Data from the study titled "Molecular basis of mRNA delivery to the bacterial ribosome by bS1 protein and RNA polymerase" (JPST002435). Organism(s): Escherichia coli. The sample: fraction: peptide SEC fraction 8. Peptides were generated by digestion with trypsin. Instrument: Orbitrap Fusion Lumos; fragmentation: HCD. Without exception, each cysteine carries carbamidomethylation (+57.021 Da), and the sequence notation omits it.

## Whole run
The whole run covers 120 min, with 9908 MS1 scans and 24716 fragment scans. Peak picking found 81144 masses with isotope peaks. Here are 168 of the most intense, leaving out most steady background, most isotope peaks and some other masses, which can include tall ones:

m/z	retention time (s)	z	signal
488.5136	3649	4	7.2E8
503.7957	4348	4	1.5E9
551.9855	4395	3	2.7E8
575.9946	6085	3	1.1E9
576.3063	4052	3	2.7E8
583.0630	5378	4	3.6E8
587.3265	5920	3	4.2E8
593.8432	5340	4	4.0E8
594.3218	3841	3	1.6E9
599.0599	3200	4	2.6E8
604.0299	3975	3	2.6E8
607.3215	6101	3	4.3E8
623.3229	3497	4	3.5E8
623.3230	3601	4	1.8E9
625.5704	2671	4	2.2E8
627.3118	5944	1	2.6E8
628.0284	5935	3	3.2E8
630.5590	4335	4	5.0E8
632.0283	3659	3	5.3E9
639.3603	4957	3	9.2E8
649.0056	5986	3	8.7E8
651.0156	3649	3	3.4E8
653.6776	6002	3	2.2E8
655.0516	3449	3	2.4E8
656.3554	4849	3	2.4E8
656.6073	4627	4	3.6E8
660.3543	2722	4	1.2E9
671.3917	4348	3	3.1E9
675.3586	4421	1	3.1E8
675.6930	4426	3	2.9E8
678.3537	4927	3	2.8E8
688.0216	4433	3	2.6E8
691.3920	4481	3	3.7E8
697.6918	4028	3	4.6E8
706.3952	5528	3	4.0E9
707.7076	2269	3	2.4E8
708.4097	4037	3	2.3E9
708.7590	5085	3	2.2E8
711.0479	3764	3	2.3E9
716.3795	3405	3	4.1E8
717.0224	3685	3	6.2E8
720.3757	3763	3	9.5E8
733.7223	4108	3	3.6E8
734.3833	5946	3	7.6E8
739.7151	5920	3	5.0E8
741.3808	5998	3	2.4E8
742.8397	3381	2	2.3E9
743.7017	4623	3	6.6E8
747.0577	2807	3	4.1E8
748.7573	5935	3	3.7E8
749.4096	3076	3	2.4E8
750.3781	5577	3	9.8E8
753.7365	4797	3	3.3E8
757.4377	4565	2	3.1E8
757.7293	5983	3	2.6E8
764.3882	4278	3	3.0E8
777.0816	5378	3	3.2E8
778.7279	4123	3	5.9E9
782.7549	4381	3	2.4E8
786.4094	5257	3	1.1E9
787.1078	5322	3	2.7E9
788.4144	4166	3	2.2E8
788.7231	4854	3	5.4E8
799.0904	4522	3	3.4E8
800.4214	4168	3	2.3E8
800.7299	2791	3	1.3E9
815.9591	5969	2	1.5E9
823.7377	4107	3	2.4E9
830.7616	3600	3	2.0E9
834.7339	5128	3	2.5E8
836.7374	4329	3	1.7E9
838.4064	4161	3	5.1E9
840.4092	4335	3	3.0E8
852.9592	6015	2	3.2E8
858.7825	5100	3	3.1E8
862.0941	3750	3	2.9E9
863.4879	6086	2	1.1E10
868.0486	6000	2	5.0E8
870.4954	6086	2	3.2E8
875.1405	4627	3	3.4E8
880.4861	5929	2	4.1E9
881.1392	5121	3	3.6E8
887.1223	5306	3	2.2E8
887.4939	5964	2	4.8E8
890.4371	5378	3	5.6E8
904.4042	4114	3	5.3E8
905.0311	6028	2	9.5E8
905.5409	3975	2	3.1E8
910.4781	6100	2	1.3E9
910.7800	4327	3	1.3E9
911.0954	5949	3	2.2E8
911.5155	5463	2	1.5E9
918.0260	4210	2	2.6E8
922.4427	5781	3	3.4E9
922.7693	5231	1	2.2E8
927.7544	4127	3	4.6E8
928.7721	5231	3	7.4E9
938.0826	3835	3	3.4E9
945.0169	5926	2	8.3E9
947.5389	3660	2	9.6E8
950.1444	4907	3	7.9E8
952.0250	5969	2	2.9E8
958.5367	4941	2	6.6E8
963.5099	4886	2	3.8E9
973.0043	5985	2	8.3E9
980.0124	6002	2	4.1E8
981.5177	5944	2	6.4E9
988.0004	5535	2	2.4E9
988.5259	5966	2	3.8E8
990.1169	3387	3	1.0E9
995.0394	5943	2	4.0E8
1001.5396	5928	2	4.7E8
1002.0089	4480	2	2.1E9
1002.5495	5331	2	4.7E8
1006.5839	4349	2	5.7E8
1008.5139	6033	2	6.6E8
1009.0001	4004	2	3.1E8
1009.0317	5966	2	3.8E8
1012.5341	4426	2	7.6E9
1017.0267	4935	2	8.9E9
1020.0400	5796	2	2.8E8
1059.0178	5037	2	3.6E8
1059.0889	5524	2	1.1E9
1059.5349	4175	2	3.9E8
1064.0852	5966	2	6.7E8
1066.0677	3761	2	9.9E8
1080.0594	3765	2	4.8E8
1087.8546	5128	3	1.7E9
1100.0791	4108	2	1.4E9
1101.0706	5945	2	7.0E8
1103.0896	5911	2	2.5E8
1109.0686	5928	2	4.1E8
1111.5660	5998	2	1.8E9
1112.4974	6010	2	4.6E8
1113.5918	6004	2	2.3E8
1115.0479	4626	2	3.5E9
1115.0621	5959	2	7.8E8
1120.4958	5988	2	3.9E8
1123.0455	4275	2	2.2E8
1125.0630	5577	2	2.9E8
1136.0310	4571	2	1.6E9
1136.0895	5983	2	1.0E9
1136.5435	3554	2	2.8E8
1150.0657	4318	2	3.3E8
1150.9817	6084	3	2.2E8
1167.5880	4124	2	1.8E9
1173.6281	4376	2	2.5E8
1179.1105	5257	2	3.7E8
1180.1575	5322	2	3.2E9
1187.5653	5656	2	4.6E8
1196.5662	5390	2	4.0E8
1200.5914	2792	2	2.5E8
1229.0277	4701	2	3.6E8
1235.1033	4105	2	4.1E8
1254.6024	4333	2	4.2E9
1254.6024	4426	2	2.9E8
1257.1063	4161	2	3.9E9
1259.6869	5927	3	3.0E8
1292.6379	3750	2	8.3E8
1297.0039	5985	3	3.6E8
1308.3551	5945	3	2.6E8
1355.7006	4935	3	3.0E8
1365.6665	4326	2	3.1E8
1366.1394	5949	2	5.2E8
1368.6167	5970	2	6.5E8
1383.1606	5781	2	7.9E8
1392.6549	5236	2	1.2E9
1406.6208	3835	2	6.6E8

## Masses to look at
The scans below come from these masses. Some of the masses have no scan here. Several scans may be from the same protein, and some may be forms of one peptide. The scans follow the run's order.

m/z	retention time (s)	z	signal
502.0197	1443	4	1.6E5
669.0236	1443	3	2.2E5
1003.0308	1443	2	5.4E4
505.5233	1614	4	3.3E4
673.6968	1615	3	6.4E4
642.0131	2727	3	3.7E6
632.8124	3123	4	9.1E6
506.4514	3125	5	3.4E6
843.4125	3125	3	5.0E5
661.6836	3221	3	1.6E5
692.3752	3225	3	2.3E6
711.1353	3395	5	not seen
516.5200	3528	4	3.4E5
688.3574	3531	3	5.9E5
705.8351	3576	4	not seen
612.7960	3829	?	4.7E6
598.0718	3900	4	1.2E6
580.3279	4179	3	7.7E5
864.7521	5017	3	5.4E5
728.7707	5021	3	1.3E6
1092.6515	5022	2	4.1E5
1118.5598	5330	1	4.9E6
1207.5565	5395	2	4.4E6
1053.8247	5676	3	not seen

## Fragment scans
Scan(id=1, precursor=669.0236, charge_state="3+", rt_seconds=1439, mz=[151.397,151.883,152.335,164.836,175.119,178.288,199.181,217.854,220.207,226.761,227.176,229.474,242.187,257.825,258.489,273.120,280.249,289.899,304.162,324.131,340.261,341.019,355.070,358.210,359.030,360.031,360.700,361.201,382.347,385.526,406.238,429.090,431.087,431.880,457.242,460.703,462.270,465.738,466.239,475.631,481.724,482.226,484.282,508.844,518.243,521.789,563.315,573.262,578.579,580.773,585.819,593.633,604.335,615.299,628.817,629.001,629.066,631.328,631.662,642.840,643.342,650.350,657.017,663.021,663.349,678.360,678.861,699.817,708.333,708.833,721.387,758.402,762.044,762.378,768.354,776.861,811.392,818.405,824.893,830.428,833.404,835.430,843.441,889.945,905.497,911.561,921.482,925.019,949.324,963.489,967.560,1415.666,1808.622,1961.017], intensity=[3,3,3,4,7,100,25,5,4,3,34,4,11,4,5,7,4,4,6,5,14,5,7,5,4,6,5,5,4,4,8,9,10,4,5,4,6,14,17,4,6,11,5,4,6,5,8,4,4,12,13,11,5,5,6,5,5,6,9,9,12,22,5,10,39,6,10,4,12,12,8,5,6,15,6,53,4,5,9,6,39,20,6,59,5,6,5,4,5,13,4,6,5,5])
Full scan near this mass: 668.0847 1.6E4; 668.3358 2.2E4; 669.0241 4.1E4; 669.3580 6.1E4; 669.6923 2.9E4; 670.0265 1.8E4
Ions assigned: y1+ +R at 175.119; y4+ +STV at 462.270; y5+ +T at 563.315; y6+ +S at 650.350; y7+ +A at 721.387; y7++ at 361.201; y8+ +N at 835.430; y9+ +Q at 963.489; y11++ +HE at 615.299; y13+ +AD at 1415.666; y13++ at 708.333; y14++ +H at 776.861; y15++ +L at 833.404; y16++ +I at 889.945; y16+++ at 593.633; y17+++ +L at 631.328; b2+ +IL at 227.176; b3+ +I at 340.261; b9++ at 521.789; b10++ +Q at 585.819; b11++ +N at 642.840; b12++ +A at 678.360; y3-NH3+ at 358.210; y8-NH3+ at 818.405; y13-NH3++ at 699.817; y14-NH3++ at 768.354; y15-NH3++ at 824.893; a2+ at 199.181; parent-H2O+++ at 663.021; parent-NH3+++ at 663.349; int(NAS) at 273.120; int(HAD) at 324.131; y17+++ iso1 at 631.662; b11++ iso1 at 643.342; y13++ iso1 at 708.833
Top candidate: ILILHADHEQNASTSTVR
Posterior probability: 99%

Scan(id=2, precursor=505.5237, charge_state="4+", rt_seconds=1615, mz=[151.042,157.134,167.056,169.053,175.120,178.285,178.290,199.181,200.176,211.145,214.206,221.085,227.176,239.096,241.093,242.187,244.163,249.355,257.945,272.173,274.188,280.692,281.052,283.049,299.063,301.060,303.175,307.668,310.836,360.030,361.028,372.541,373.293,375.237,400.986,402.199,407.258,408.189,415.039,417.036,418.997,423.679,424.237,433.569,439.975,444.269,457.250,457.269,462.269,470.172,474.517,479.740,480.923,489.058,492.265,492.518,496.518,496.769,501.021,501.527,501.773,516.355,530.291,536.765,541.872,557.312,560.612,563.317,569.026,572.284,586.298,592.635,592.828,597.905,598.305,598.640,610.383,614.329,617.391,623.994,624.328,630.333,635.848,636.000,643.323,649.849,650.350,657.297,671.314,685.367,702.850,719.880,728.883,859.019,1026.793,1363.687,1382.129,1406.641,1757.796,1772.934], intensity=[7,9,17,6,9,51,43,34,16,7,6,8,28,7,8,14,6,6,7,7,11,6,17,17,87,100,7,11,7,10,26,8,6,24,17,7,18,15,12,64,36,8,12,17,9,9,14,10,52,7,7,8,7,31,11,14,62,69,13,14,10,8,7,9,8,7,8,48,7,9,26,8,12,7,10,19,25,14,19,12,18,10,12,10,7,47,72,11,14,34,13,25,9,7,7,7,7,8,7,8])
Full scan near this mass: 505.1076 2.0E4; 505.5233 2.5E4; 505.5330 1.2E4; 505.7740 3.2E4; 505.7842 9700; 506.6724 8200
Relative to scan 1, the neutral mass is about 14.02 Da heavier. The peaks in common include scan 1's b2+, y1+, y4+, y5+ and y6+. Moved by the same mass, divided by the ion's charge: that scan's b10++ to 592.828, b11++ to 649.849, b12++ to 685.367, y16+++ to 598.305, y17+++ to 636.000.
Ions assigned: y1+ +R at 175.120; y2+ +V at 274.188; y3+ +T at 375.237; y4+ +S at 462.269; y5+ +T at 563.317; y6+ +S at 650.350; y15+++ at 560.612; y16+++ +I at 598.305; y17+++ +L at 636.000; b2+ +IL at 227.176; b8++ at 457.269; b10++ +E[Methyl]Q at 592.828; b11++ +N at 649.849; b11+++ at 433.569; b12++ +A at 685.367; b12+++ at 457.250; b13++ +S at 728.883; y12-NH3++ at 671.314; b13-H2O++ at 719.880; a2+ at 199.181; parent-H2O++++ at 501.021; y16+++ iso1 at 598.640
Top candidate: ILILHADHE[Methyl]QNASTSTVR
Posterior probability: 85%
Competing matches: something unlisted - 15%

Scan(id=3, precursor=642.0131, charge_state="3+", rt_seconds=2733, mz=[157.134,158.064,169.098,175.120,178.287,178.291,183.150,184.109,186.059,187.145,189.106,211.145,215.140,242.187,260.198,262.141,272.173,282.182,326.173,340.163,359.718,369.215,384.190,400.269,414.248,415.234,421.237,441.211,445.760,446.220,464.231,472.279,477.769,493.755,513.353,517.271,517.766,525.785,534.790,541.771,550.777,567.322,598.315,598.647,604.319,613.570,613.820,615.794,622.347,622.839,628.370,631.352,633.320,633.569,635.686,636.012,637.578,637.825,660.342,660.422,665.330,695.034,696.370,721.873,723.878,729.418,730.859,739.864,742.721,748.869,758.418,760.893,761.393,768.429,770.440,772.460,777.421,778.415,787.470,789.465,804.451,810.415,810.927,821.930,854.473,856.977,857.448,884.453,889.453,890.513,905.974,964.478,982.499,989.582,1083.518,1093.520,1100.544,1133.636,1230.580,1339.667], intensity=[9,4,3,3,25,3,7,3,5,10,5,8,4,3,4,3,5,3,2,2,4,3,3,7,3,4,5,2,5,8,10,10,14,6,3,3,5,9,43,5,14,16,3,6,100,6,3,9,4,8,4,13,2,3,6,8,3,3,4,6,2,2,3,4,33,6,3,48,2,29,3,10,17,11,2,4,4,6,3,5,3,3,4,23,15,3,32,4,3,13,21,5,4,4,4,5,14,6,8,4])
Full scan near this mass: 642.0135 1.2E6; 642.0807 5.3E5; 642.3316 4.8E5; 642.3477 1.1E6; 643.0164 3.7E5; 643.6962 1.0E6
Ions assigned: y2+ +DK at 262.141; y4+ +PL at 472.279; y8+ at 964.478; y9+ +E at 1093.520; y10+ +H at 1230.580; y10++ at 615.794; y11++ +V at 665.330; y12++ +L at 721.873; y13++ +I at 778.415; y14++ +S at 821.930; y15++ +A at 857.448; y16++ +P at 905.974; y16+++ at 604.319; b2+ +LP at 211.145; b3+ +A at 282.182; b4+ +S at 369.215; a2+ at 183.150; parent-H2O+++ at 636.012
Top candidate: LPASILVHENSYQPLDK
Posterior probability: 99%

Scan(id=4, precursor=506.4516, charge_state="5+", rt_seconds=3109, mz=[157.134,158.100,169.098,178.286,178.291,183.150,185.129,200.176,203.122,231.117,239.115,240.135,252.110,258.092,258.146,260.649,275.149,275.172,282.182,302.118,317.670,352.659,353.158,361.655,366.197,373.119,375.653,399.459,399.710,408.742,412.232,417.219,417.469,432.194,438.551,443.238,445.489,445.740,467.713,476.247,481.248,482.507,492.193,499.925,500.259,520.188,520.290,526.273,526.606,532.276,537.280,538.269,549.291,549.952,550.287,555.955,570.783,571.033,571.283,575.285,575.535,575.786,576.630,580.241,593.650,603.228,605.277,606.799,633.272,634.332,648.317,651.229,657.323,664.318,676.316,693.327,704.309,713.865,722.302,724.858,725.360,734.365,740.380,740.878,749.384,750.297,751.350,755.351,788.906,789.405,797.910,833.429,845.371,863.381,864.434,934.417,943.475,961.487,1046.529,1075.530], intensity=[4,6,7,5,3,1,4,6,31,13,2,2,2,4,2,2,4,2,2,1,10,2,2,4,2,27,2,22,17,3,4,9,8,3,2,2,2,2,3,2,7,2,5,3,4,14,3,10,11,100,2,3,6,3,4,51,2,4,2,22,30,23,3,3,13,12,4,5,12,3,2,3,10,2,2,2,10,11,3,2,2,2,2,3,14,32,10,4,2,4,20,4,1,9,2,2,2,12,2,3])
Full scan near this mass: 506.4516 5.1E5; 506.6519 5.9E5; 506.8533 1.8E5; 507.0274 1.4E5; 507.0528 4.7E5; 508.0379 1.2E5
Ions assigned: y2+ +QK at 275.172; y3+ +H at 412.232; y4+ +H at 549.291; y4++ at 275.149; y5+ +D at 664.318; y6+ +S at 751.350; y7+ +L at 864.434; y8+ +P at 961.487; y8++ at 481.248; y9+ +N at 1075.530; y9++ at 538.269; y10++ +H at 606.799; y11++ +T at 657.323; y11+++ at 438.551; y12++ +I at 713.865; y12+++ at 476.247; y13++ +A at 749.384; y13+++ at 499.925; y14++ +P at 797.910; y14+++ at 532.276; y15++ +A at 833.429; y15+++ at 555.955; y16+++ +I at 593.650; y19+++ +CDF at 734.365; b2+ +MV at 231.117; b5+ +PCD at 603.228; b6+ +F at 750.297; b7+ +I at 863.381; b8+ +A at 934.417; y2-NH3+ at 258.146; y8-H2O+ at 943.475; y11-H2O++ at 648.317; y13-H2O++ at 740.380; y13-NH3++ at 740.878; y14-H2O++ at 788.906; y14-NH3++ at 789.405; b7-H2O+ at 845.371; a2+ at 203.122; a6+ at 722.302; int(IA-CO) at 157.134; int(AP) at 169.098; int(IA) at 185.129; int(TH) at 239.115; int(APA) at 240.135; int(HN) at 252.110; int(PC) at 258.092; int(IAP) at 282.182; int(THN) at 353.158; int(PCD) at 373.119; int(PCDF) at 520.188; int(PAITH) at 520.290; int(PCDFI) at 633.272; int(PAITHN) at 634.332; int(PCDFIA) at 704.309; y13+++ iso1 at 500.259
Top candidate: MVPCDFIAPAITHNPLSDHHQK
Posterior probability: 99%

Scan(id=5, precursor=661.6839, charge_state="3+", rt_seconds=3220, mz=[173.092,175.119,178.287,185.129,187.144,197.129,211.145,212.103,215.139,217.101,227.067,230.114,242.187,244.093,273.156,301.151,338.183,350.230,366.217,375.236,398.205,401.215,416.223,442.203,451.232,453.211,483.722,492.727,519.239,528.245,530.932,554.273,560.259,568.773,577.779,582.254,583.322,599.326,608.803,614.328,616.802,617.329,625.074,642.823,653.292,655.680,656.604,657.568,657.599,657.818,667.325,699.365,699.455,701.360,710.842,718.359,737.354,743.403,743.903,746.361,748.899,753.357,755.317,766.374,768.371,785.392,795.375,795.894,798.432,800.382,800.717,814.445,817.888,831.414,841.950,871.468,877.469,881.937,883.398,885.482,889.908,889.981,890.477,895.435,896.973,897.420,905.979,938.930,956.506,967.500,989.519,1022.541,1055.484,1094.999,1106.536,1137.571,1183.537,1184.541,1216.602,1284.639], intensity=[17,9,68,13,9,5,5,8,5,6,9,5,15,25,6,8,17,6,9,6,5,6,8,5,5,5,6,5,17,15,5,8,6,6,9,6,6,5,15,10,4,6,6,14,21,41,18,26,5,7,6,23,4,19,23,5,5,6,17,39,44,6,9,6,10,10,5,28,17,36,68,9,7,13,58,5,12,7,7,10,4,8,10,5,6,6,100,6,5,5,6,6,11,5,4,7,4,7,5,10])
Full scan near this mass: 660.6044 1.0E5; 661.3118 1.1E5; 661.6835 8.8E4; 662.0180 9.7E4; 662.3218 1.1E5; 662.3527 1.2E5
Ions assigned: y1+ +R at 175.119; y5+ at 614.328; y6+ +S at 701.360; y7+ +L at 814.445; y8+ +A at 885.482; y9+ +H at 1022.541; y10+ +D at 1137.571; y11+ +F at 1284.639; y11++ at 642.823; y12++ +L at 699.365; y13++ +V at 748.899; y14++ +V at 798.432; y15++ +S at 841.950; y16++ +A at 877.469; y17++ +G at 905.979; y18++ +T at 956.506; b2+ +AT at 173.092; b3+ +G at 230.114; b4+ +A at 301.151; y17-H2O++ at 896.973; b3-H2O+ at 212.103; a4+ at 273.156; parent-H2O+++ at 655.680
Top candidate: ATGASVVLFDHALSPAQE[Methyl]R
Posterior probability: 85%
Competing matches: something unlisted - 15%

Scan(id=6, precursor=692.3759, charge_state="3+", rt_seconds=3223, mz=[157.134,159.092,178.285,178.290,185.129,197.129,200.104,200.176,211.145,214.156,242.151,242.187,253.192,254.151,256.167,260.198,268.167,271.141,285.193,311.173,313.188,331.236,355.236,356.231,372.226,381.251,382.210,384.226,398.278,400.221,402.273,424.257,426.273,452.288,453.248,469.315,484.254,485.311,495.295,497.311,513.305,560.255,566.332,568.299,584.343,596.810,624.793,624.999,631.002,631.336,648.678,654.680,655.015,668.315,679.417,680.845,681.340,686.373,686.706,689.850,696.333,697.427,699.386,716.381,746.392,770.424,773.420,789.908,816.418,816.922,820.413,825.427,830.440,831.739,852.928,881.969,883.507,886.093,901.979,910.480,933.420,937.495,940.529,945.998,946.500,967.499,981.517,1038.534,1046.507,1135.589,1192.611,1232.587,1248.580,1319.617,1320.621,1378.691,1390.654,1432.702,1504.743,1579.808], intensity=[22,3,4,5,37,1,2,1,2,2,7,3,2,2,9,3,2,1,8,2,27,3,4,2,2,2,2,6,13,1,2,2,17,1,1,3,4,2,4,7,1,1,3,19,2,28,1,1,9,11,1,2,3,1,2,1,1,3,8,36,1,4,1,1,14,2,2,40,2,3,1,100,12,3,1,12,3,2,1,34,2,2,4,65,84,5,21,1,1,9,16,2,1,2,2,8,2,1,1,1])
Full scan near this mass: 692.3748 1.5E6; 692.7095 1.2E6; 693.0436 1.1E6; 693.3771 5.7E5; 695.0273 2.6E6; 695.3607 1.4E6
Ions assigned: y2+ +LK at 260.198; y3+ +A at 331.236; y4+ +A at 402.273; y8+ at 773.420; y9+ +G at 830.440; y10+ +H at 967.499; y10++ at 484.254; y11+ +A at 1038.534; y12+ +P at 1135.589; y12++ at 568.299; y13+ +G at 1192.611; y13++ at 596.810; y14+ +W at 1378.691; y14++ at 689.850; y15++ +L at 746.392; y16++ +S at 789.908; y17++ +A at 825.427; y18++ +I at 881.969; y19++ +G at 910.480; y20++ +A at 945.998; y20+++ at 631.002; y21++ +A at 981.517; y21+++ at 654.680; b2+ +IA at 185.129; b3+ +A at 256.167; b4+ +G at 313.188; b5+ +I at 426.273; b6+ +A at 497.311; b7+ +S at 584.343; b8+ +L at 697.427; b9+ +W at 883.507; b10+ +G at 940.529; y2-H2O+ at 242.187; y5-H2O+ at 513.305; y14-H2O++ at 680.845; y14-NH3++ at 681.340; y17-H2O++ at 816.418; b7-H2O+ at 566.332; b8-H2O+ at 679.417; a2+ at 157.134; a4+ at 285.193; a5+ at 398.278; a6+ at 469.315; parent-H2O+++ at 686.373; parent-NH3+++ at 686.706; int(AAG) at 200.104; int(AGI) at 242.151; imm(W) at 159.092; y20+++ iso1 at 631.336; y21+++ iso1 at 655.015; y17-H2O++ iso1 at 816.922; y20++ iso1 at 946.500
Top candidate: IAAGIASLWGPAHGGANEAALK
Posterior probability: 99%

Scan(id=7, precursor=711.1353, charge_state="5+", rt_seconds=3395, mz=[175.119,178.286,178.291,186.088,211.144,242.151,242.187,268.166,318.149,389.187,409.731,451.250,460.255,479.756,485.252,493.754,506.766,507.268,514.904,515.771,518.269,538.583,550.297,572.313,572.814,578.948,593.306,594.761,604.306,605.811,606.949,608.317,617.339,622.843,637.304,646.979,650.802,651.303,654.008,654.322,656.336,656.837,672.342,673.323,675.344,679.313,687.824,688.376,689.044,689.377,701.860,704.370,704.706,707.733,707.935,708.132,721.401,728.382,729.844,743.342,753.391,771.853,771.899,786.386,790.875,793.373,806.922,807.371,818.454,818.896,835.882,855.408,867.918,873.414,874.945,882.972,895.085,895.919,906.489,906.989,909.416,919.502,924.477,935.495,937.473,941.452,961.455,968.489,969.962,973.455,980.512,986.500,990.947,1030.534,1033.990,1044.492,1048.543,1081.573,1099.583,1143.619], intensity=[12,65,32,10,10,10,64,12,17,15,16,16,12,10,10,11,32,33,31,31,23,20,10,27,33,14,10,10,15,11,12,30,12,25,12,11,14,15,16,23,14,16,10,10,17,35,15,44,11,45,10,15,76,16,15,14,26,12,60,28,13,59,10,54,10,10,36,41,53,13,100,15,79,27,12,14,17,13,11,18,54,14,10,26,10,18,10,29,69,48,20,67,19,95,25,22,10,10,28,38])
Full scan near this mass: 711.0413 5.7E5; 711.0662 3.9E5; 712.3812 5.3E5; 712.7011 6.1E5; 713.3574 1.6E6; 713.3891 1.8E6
Ions assigned: y7+ at 973.455; y8+ +A at 1044.492; y10++ +TQ at 637.304; y12++ +NA at 729.844; y13++ +L at 786.386; y14++ +Y at 867.918; y14+++ at 578.948; y15++ +F at 941.452; y16++ +G at 969.962; y16+++ at 646.979; y18++ +GA at 1033.990; b9+ at 909.416; b12++ +YDL at 650.802; b13++ +G at 679.313; b14++ +Q at 743.342; b15++ +G at 771.853; b15+++ at 514.904; b16++ +A at 807.371; b16+++ at 538.583; b17++ +G at 835.882; b19++ +FY at 990.947; y16-NH3++ at 961.455; parent-NH3^5 at 707.733; int(GAG) at 186.088; b12++ iso1 at 651.303; parent-NH3^5 iso1 at 707.935; parent-NH3^5 iso2 at 708.132
Top candidate: GSHVADADRYDLGQGAGFYLNATQAPWNEHYK
Posterior probability: 90%

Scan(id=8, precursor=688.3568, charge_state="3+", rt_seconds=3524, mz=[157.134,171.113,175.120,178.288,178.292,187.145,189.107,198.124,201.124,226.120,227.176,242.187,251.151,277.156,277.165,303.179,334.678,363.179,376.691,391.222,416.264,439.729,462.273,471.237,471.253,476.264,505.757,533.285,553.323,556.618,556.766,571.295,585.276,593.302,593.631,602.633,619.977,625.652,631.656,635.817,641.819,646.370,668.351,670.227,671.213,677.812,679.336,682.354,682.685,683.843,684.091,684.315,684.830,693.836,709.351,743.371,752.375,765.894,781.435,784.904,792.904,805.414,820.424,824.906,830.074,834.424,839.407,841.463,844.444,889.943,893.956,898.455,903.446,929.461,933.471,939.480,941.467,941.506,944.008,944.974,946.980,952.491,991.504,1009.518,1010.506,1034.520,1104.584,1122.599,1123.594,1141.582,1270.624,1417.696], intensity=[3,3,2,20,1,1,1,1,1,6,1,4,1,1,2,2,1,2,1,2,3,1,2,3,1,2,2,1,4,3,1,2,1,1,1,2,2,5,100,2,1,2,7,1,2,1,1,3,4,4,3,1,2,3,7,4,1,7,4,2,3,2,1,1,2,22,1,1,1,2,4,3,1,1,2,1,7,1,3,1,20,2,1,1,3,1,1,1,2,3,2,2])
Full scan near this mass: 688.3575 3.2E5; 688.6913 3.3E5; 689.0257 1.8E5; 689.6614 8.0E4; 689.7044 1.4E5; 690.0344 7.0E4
Ions assigned: y1+ +R at 175.120; y2+ +Q at 303.179; y3+ +L at 416.264; y4+ +H at 553.323; y4++ at 277.165; y5+ +D at 668.351; y5++ at 334.678; y6+ +I at 781.435; y6++ at 391.222; y7+ +C at 941.467; y7++ at 471.237; y9+ +SL at 1141.582; y9++ at 571.295; y10+ +E at 1270.624; y10++ at 635.817; y11+ +F at 1417.696; y11++ at 709.351; y12++ +L at 765.894; y13++ +H at 834.424; y14++ +Q at 898.455; y15++ +P at 946.980; y15+++ at 631.656; b2+ +GL at 171.113; b5+ +PQH at 533.285; b6+ +L at 646.370; b9+ +FES at 1009.518; b10+ +L at 1122.599; b11++ +C at 641.819; b16++ at 944.974; y14-NH3++ at 889.943; b9-H2O+ at 991.504; b10-H2O+ at 1104.584; parent-H2O+++ at 682.354; parent-NH3+++ at 682.685; int(PQH) at 363.179; int(LPQH) at 476.264; int(PQHLFE) at 752.375; b10+ iso1 at 1123.594
Top candidate: GLPQHLFESLCIDHLQR
Posterior probability: 99%

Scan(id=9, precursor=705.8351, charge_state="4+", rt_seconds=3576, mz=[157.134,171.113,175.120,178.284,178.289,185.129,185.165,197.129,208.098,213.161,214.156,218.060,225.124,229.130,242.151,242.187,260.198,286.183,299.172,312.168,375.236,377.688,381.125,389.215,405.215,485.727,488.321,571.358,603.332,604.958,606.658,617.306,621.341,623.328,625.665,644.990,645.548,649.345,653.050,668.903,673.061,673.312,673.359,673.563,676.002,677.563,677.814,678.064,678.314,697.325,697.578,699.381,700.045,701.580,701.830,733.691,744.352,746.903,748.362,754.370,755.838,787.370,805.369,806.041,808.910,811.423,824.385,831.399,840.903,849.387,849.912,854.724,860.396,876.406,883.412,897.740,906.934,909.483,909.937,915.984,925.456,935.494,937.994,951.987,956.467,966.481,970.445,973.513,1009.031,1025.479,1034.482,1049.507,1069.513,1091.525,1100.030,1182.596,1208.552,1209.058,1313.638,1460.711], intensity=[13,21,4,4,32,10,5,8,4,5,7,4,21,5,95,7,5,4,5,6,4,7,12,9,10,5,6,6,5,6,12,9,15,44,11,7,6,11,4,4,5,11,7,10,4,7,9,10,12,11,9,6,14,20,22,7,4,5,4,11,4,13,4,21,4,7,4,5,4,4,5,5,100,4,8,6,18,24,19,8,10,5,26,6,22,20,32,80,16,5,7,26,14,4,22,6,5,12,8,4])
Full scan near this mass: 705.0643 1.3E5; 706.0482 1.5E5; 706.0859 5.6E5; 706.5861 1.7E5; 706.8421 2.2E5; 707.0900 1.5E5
Ions assigned: y4+ at 389.215; y6+ +PH at 623.328; y6++ at 312.168; y7+ +M at 754.370; y7++ at 377.688; y8+ +E at 883.412; y9+ +S at 970.445; y9++ at 485.727; y10+ +V at 1069.513; y11+ +L at 1182.596; y12+ +M at 1313.638; y13+ +F at 1460.711; y15++ +TH at 849.912; y16++ +N at 906.934; y16+++ at 604.958; y17++ +V at 956.467; y18++ +W at 1049.507; y19++ +T at 1100.030; y19+++ at 733.691; y21++ +GC at 1208.552; y21+++ at 806.041; y22+++ +Y at 860.396; y22++++ at 645.548; y23++++ +Q at 677.563; b2+ +LQ at 242.151; b3+ +Y at 405.215; b14++ at 876.406; b22+++ at 849.387; y15-H2O++ at 840.903; y19-NH3++ at 1091.525; b2-NH3+ at 225.124; a2+ at 214.156; parent-NH3++++ at 701.580; int(LV-CO) at 185.165; int(LV) at 213.161; int(GC) at 218.060; int(YGC) at 381.125; y23++++ iso1 at 677.814; y23++++ iso2 at 678.064; y23++++ iso3 at 678.314; parent-NH3++++ iso1 at 701.830; y21++ iso1 at 1209.058
Top candidate: LQYGCTWVNTHFMLVSEMPHGGQK
Posterior probability: 99%

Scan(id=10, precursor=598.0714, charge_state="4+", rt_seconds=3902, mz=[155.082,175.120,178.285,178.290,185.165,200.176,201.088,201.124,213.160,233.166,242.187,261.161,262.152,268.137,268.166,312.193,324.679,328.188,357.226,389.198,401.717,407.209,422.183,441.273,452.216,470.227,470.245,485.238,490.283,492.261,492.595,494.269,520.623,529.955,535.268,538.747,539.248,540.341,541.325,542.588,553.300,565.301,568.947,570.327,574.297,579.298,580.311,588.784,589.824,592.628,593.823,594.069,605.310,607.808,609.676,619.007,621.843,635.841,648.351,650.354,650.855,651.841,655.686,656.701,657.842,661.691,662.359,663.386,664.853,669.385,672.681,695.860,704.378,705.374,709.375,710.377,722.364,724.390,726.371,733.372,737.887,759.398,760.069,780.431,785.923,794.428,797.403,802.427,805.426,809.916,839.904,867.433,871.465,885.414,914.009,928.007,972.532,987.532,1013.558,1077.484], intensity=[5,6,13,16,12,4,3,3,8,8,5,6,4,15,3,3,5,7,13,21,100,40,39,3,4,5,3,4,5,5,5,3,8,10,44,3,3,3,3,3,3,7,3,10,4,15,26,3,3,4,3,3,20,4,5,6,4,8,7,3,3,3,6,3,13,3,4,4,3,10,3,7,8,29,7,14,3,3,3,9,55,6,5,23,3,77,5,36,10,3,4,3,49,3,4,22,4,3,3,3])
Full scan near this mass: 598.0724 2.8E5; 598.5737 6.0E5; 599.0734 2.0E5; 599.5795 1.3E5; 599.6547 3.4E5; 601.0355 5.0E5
Ions assigned: y1+ +R at 175.120; y2+ +S at 262.152; y3+ +C at 422.183; y4+ +L at 535.268; y4++ at 268.137; y5+ +L at 648.351; y5++ at 324.679; y6+ +G at 705.374; y7+ +P at 802.427; y7++ at 401.717; y9+ +GL at 972.532; y18+++ at 672.681; y19+++ +I at 710.377; y20+++ +F at 759.398; b2+ +IF at 261.161; b10++ at 579.298; b11++ +L at 635.841; b12++ +F at 709.375; b13++ +G at 737.887; b13+++ at 492.261; b14++ +L at 794.428; b14+++ at 529.955; b16++ +PG at 871.465; b17++ +L at 928.007; b17+++ at 619.007; b18+++ +L at 656.701; a2+ at 233.166; int(PG) at 155.082; int(IS) at 201.124; int(GLP) at 268.166; b13+++ iso1 at 492.595
Top candidate: IFISHLHGDHLFGLPGLLCSR
Posterior probability: 99%

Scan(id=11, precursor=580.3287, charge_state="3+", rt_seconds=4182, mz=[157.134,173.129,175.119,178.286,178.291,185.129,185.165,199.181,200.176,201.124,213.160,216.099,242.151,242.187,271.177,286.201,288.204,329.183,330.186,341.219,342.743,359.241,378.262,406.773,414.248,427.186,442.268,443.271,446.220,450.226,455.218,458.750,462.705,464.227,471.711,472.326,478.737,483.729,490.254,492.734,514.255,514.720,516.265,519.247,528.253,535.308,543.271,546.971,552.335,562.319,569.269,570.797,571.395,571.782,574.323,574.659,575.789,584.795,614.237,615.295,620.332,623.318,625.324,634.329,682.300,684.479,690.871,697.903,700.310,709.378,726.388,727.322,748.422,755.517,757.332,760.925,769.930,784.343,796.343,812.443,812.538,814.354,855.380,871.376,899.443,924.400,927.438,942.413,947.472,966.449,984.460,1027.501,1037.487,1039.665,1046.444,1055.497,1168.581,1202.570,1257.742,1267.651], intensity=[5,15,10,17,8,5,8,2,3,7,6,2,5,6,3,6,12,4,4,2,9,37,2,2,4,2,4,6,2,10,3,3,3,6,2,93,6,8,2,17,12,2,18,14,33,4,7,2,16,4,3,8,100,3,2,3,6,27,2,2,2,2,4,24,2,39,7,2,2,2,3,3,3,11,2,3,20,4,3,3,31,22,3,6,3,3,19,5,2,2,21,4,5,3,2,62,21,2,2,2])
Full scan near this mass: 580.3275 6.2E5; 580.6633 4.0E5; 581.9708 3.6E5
Ions assigned: y1+ +R at 175.119; y2+ +L at 288.204; y3+ +A at 359.241; y4+ +L at 472.326; y5+ +V at 571.395; y5++ at 286.201; y6+ +L at 684.479; y6++ at 342.743; y7+ +A at 755.517; y7++ at 378.262; y8+ +G at 812.538; y8++ at 406.773; y11+ +GGL at 1039.665; y13+ +SM at 1257.742; y14++ +H at 697.903; y16++ +SG at 769.930; b2+ +SI at 201.124; b6+ at 569.269; b7+ +M at 700.310; b8+ +G at 757.332; b9+ +G at 814.354; b10+ +L at 927.438; b10++ at 464.227; b11+ +G at 984.460; b11++ at 492.734; b12+ +A at 1055.497; b12++ at 528.253; b13+ +L at 1168.581; b13++ at 584.795; b14+ +V at 1267.651; b14++ at 634.329; b15++ +L at 690.871; b16++ +A at 726.388; y2-NH3+ at 271.177; y16-H2O++ at 760.925; b7-H2O+ at 682.300; b9-H2O+ at 796.343; b10-H2O++ at 455.218; b11-H2O+ at 966.449; b11-H2O++ at 483.729; b12-H2O+ at 1037.487; b12-H2O++ at 519.247; b13-H2O++ at 575.789; b14-H2O++ at 625.324; a2+ at 173.129; a10+ at 899.443; a12+ at 1027.501; parent-H2O+++ at 574.323; int(AL-CO) at 157.134; int(AL) at 185.129; int(LV-CO) at 185.165; int(LV) at 213.160; int(LGA) at 242.151; int(GALV) at 341.219; parent-H2O+++ iso1 at 574.659
Top candidate: SISGHSMGGLGALVLALR
Posterior probability: 99%

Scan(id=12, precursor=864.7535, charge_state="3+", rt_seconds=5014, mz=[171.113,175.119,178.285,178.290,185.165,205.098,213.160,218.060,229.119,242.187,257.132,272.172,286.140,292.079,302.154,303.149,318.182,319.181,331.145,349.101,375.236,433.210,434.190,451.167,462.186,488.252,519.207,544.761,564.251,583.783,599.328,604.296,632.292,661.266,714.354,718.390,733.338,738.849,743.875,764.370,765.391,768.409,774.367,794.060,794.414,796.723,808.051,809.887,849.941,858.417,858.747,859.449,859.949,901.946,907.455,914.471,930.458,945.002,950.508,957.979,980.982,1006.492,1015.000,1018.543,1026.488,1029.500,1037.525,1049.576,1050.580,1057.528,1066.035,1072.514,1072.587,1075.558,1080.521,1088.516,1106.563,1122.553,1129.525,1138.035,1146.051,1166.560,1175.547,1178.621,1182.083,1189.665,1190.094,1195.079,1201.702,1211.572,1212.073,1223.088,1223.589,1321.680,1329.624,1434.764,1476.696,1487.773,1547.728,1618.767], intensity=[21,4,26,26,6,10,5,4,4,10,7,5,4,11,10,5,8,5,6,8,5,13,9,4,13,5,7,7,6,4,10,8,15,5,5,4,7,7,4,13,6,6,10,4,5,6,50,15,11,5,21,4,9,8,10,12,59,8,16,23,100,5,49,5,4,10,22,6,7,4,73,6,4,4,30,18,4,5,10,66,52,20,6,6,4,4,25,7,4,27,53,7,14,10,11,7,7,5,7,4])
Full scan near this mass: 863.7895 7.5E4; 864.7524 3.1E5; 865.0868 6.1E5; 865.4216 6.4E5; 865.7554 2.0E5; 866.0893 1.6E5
Ions assigned: y1+ +R at 175.119; y2+ +P at 272.172; y5+ +VNN at 599.328; y6+ +D at 714.354; y8+ +SL at 914.471; y9+ +D at 1029.500; y10+ +H at 1166.560; y10++ at 583.783; y11+ +Y at 1329.624; y12+ +F at 1476.696; y12++ at 738.849; y13+ +A at 1547.728; y13++ at 774.367; y14+ +A at 1618.767; y14++ at 809.887; y16++ +AL at 901.946; y17++ +G at 930.458; y18++ +T at 980.982; y19++ +I at 1037.525; y20++ +G at 1066.035; y21++ +C at 1146.051; y21+++ at 764.370; y22++ +M at 1211.572; y22+++ at 808.051; b2+ +AV at 171.113; b3+ +M at 302.154; b4+ +C at 462.186; b5+ +G at 519.207; b6+ +I at 632.292; b7+ +T at 733.338; y20-NH3++ at 1057.528; a4+ at 434.190; a6+ at 604.296; parent-H2O+++ at 858.747; int(CG) at 218.060; int(LD) at 229.119; int(MC) at 292.079; int(CGI) at 331.145; int(MCG) at 349.101; y22++ iso1 at 1212.073
Top candidate: AVMCGITGALAAFYHDSLDVNNPR
Posterior probability: 99%

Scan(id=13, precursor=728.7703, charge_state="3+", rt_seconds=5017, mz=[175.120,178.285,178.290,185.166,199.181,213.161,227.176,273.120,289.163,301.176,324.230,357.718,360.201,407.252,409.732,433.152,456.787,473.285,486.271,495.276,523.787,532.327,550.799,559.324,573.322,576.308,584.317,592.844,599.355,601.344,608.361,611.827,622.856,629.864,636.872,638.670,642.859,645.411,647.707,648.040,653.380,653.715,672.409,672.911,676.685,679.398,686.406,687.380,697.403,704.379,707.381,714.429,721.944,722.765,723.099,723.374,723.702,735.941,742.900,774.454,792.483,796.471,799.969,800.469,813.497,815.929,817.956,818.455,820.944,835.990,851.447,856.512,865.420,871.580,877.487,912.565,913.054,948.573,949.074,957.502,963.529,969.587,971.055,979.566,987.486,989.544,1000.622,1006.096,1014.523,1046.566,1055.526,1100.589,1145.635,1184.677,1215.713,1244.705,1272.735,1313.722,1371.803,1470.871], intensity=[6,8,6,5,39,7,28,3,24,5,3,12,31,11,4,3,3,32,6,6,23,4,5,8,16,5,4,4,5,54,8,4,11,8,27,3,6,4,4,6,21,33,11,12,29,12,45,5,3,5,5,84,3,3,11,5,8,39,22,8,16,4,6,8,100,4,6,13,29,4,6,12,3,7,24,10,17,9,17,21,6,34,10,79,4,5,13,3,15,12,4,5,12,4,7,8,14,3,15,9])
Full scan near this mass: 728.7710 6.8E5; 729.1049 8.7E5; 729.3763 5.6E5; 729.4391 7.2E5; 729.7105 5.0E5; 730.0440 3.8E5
Ions assigned: y1+ +R at 175.120; y2+ +N at 289.163; y3+ +A at 360.201; y4+ +L at 473.285; y5+ +Q at 601.344; y5++ at 301.176; y6+ +I at 714.429; y6++ at 357.718; y7+ +V at 813.497; y7++ at 407.252; y8+ +V at 912.565; y8++ at 456.787; y9+ +G at 969.587; y11+ +SQ at 1184.677; y11++ at 592.844; y12+ +E at 1313.722; y15++ +HAL at 817.956; y18++ +PLI at 979.566; y18+++ at 653.380; b2+ +LL at 227.176; b3+ +P at 324.230; b8+ at 871.580; b9+ +E at 1000.622; b11+ +SQ at 1215.713; b11++ at 608.361; b12+ +G at 1272.735; b12++ at 636.872; b13+ +V at 1371.803; b13++ at 686.406; b14+ +V at 1470.871; b14++ at 735.941; b15++ +I at 792.483; b16++ +Q at 856.512; b17++ +L at 913.054; b18++ +A at 948.573; y5-NH3+ at 584.317; y6-NH3+ at 697.403; y7-NH3+ at 796.471; y18-NH3++ at 971.055; b11-H2O++ at 599.355; a2+ at 199.181; parent-H2O+++ at 722.765; parent-NH3+++ at 723.099; int(VI-CO) at 185.166; int(VI) at 213.161; int(SQG) at 273.120; int(PLIHA) at 532.327; int(PLIHAL) at 645.411; y18+++ iso1 at 653.715; y15++ iso1 at 818.455; b18++ iso1 at 949.074
Top candidate: LLPLIHALESQGVVIQLANR
Posterior probability: 99%

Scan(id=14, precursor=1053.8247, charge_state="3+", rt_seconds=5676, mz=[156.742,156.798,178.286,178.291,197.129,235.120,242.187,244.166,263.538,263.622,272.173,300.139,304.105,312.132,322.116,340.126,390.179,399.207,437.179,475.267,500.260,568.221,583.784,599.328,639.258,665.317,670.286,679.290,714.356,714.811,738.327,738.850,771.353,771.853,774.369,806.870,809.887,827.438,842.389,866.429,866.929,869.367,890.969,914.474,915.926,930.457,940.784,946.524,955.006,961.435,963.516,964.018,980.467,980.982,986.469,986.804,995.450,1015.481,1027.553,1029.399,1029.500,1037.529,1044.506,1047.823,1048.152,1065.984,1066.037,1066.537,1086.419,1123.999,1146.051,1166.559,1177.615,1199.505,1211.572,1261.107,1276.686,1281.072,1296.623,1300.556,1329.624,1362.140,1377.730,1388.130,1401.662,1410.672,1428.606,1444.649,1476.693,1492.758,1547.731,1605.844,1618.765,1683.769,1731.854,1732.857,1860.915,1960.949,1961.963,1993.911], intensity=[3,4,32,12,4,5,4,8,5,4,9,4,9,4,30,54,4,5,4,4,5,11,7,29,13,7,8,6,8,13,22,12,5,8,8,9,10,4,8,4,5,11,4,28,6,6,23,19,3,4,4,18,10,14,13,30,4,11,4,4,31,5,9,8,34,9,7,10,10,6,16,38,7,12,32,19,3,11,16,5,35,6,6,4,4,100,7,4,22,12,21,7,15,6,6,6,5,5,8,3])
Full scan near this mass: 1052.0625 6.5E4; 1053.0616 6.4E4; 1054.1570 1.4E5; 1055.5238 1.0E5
Relative to scan 12, this peptide measures about 567.21 Da heavier. Shared peaks include that scan's y14+, y14++, y17++, y18++, y19++, y20++, y21++ and y22++. Shifted by that mass: that scan's b2+ to 738.327 (b7+ here), b3+ to 869.367 (b8+ here), b4+ to 1029.399 (b9+ here), b5+ to 1086.419 (b10+ here), b6+ to 1199.505 (b11+ here).
Ions assigned: y2+ +PR at 272.173; y4+ +NN at 500.260; y5+ +V at 599.328; y6+ +D at 714.356; y7+ +L at 827.438; y8+ +S at 914.474; y9+ +D at 1029.500; y10+ +H at 1166.559; y10++ at 583.784; y11+ +Y at 1329.624; y11++ at 665.317; y12+ +F at 1476.693; y12++ at 738.850; y13+ +A at 1547.731; y13++ at 774.369; y14+ +A at 1618.765; y14++ at 809.887; y15+ +L at 1731.854; y15++ at 866.429; y17++ +GA at 930.457; y18+ +T at 1960.949; y18++ at 980.982; y19++ +I at 1037.529; y20++ +G at 1066.037; y21++ +C at 1146.051; y22++ +M at 1211.572; y23++ +V at 1261.107; y24++ +A at 1296.623; y25++ +M at 1362.140; y26++ +P at 1410.672; y26+++ at 940.784; y27+++ +H at 986.469; y28+++ +S at 1015.481; b3+ +DSH at 340.126; b4+ +P at 437.179; b5+ +M at 568.221; b6+ +A at 639.258; b7+ +V at 738.327; b8+ +M at 869.367; b9+ +C at 1029.399; b10+ +G at 1086.419; b11+ +I at 1199.505; b12+ +T at 1300.556; b13++ +G at 679.290; b14+ +A at 1428.606; b14++ at 714.811; b15++ +L at 771.353; b16++ +A at 806.870; b17+ +A at 1683.769; b17++ at 842.389; b18++ +F at 915.926; b19+ +Y at 1993.911; b20++ +H at 1065.984; b24++ at 1281.072; b27++ +VNN at 1444.649; y26-H2O++ at 1401.662; b3-H2O+ at 322.116; b13-H2O++ at 670.286; a3+ at 312.132; parent-H2O+++ at 1047.823; parent-NH3+++ at 1048.152; int(HP) at 235.120; int(PMA) at 300.139; int(PMAV) at 399.207; b15++ iso1 at 771.853; y15++ iso1 at 866.929; y27+++ iso1 at 986.804; y20++ iso1 at 1066.537; y15+ iso1 at 1732.857; y18+ iso1 at 1961.963
Top candidate: DSHPMAVMCGITGALAAFYHDSLDVNNPR
Posterior probability: 99%

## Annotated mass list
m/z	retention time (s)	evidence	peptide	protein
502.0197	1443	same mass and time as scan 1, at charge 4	ILILHADHEQNASTSTVR	gltA
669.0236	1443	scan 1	ILILHADHEQNASTSTVR	gltA
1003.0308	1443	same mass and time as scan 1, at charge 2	ILILHADHEQNASTSTVR	gltA
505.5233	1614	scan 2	ILILHADHE[Methyl]QNASTSTVR	gltA
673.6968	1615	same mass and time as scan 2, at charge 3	ILILHADHE[Methyl]QNASTSTVR	gltA
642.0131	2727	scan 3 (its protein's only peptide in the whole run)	LPASILVHENSYQPLDK	nfsA (rests on one peptide)
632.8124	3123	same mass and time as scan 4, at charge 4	MVPCDFIAPAITHNPLSDHHQK	pgi
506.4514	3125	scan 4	MVPCDFIAPAITHNPLSDHHQK	pgi
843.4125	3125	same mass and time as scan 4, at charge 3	MVPCDFIAPAITHNPLSDHHQK	pgi
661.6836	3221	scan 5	ATGASVVLFDHALSPAQE[Methyl]R	hflX
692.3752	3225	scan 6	IAAGIASLWGPAHGGANEAALK	gltA
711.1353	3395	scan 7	GSHVADADRYDLGQGAGFYLNATQAPWNEHYK	frmB
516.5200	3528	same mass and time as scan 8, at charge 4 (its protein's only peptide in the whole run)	GLPQHLFESLCIDHLQR	gamW (rests on one peptide)
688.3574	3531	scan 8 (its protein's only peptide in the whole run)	GLPQHLFESLCIDHLQR	gamW (rests on one peptide)
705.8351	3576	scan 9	LQYGCTWVNTHFMLVSEMPHGGQK	patD
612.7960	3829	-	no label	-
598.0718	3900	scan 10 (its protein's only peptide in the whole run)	IFISHLHGDHLFGLPGLLCSR	rbn (rests on one peptide)
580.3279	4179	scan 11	SISGHSMGGLGALVLALR	frmB
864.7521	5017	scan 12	AVMCGITGALAAFYHDSLDVNNPR	gltA
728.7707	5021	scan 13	LLPLIHALESQGVVIQLANR	rlmB
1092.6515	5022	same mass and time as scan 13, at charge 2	LLPLIHALESQGVVIQLANR	rlmB
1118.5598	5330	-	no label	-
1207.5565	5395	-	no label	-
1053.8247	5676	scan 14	DSHPMAVMCGITGALAAFYHDSLDVNNPR	gltA

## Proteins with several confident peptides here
- Scans 1, 2, 6, 12 and 14: 4 peptides of Citrate synthase (gltA, P0ABH7). These scans cover residues 128-156, 223-240 and 253-274 of its 427 residues.
- Scans 7 and 11: 2 peptides of S-formylglutathione hydrolase FrmB (frmB, Q8X5J5). These scans cover residues 85-116 and 140-157 of its 277 residues.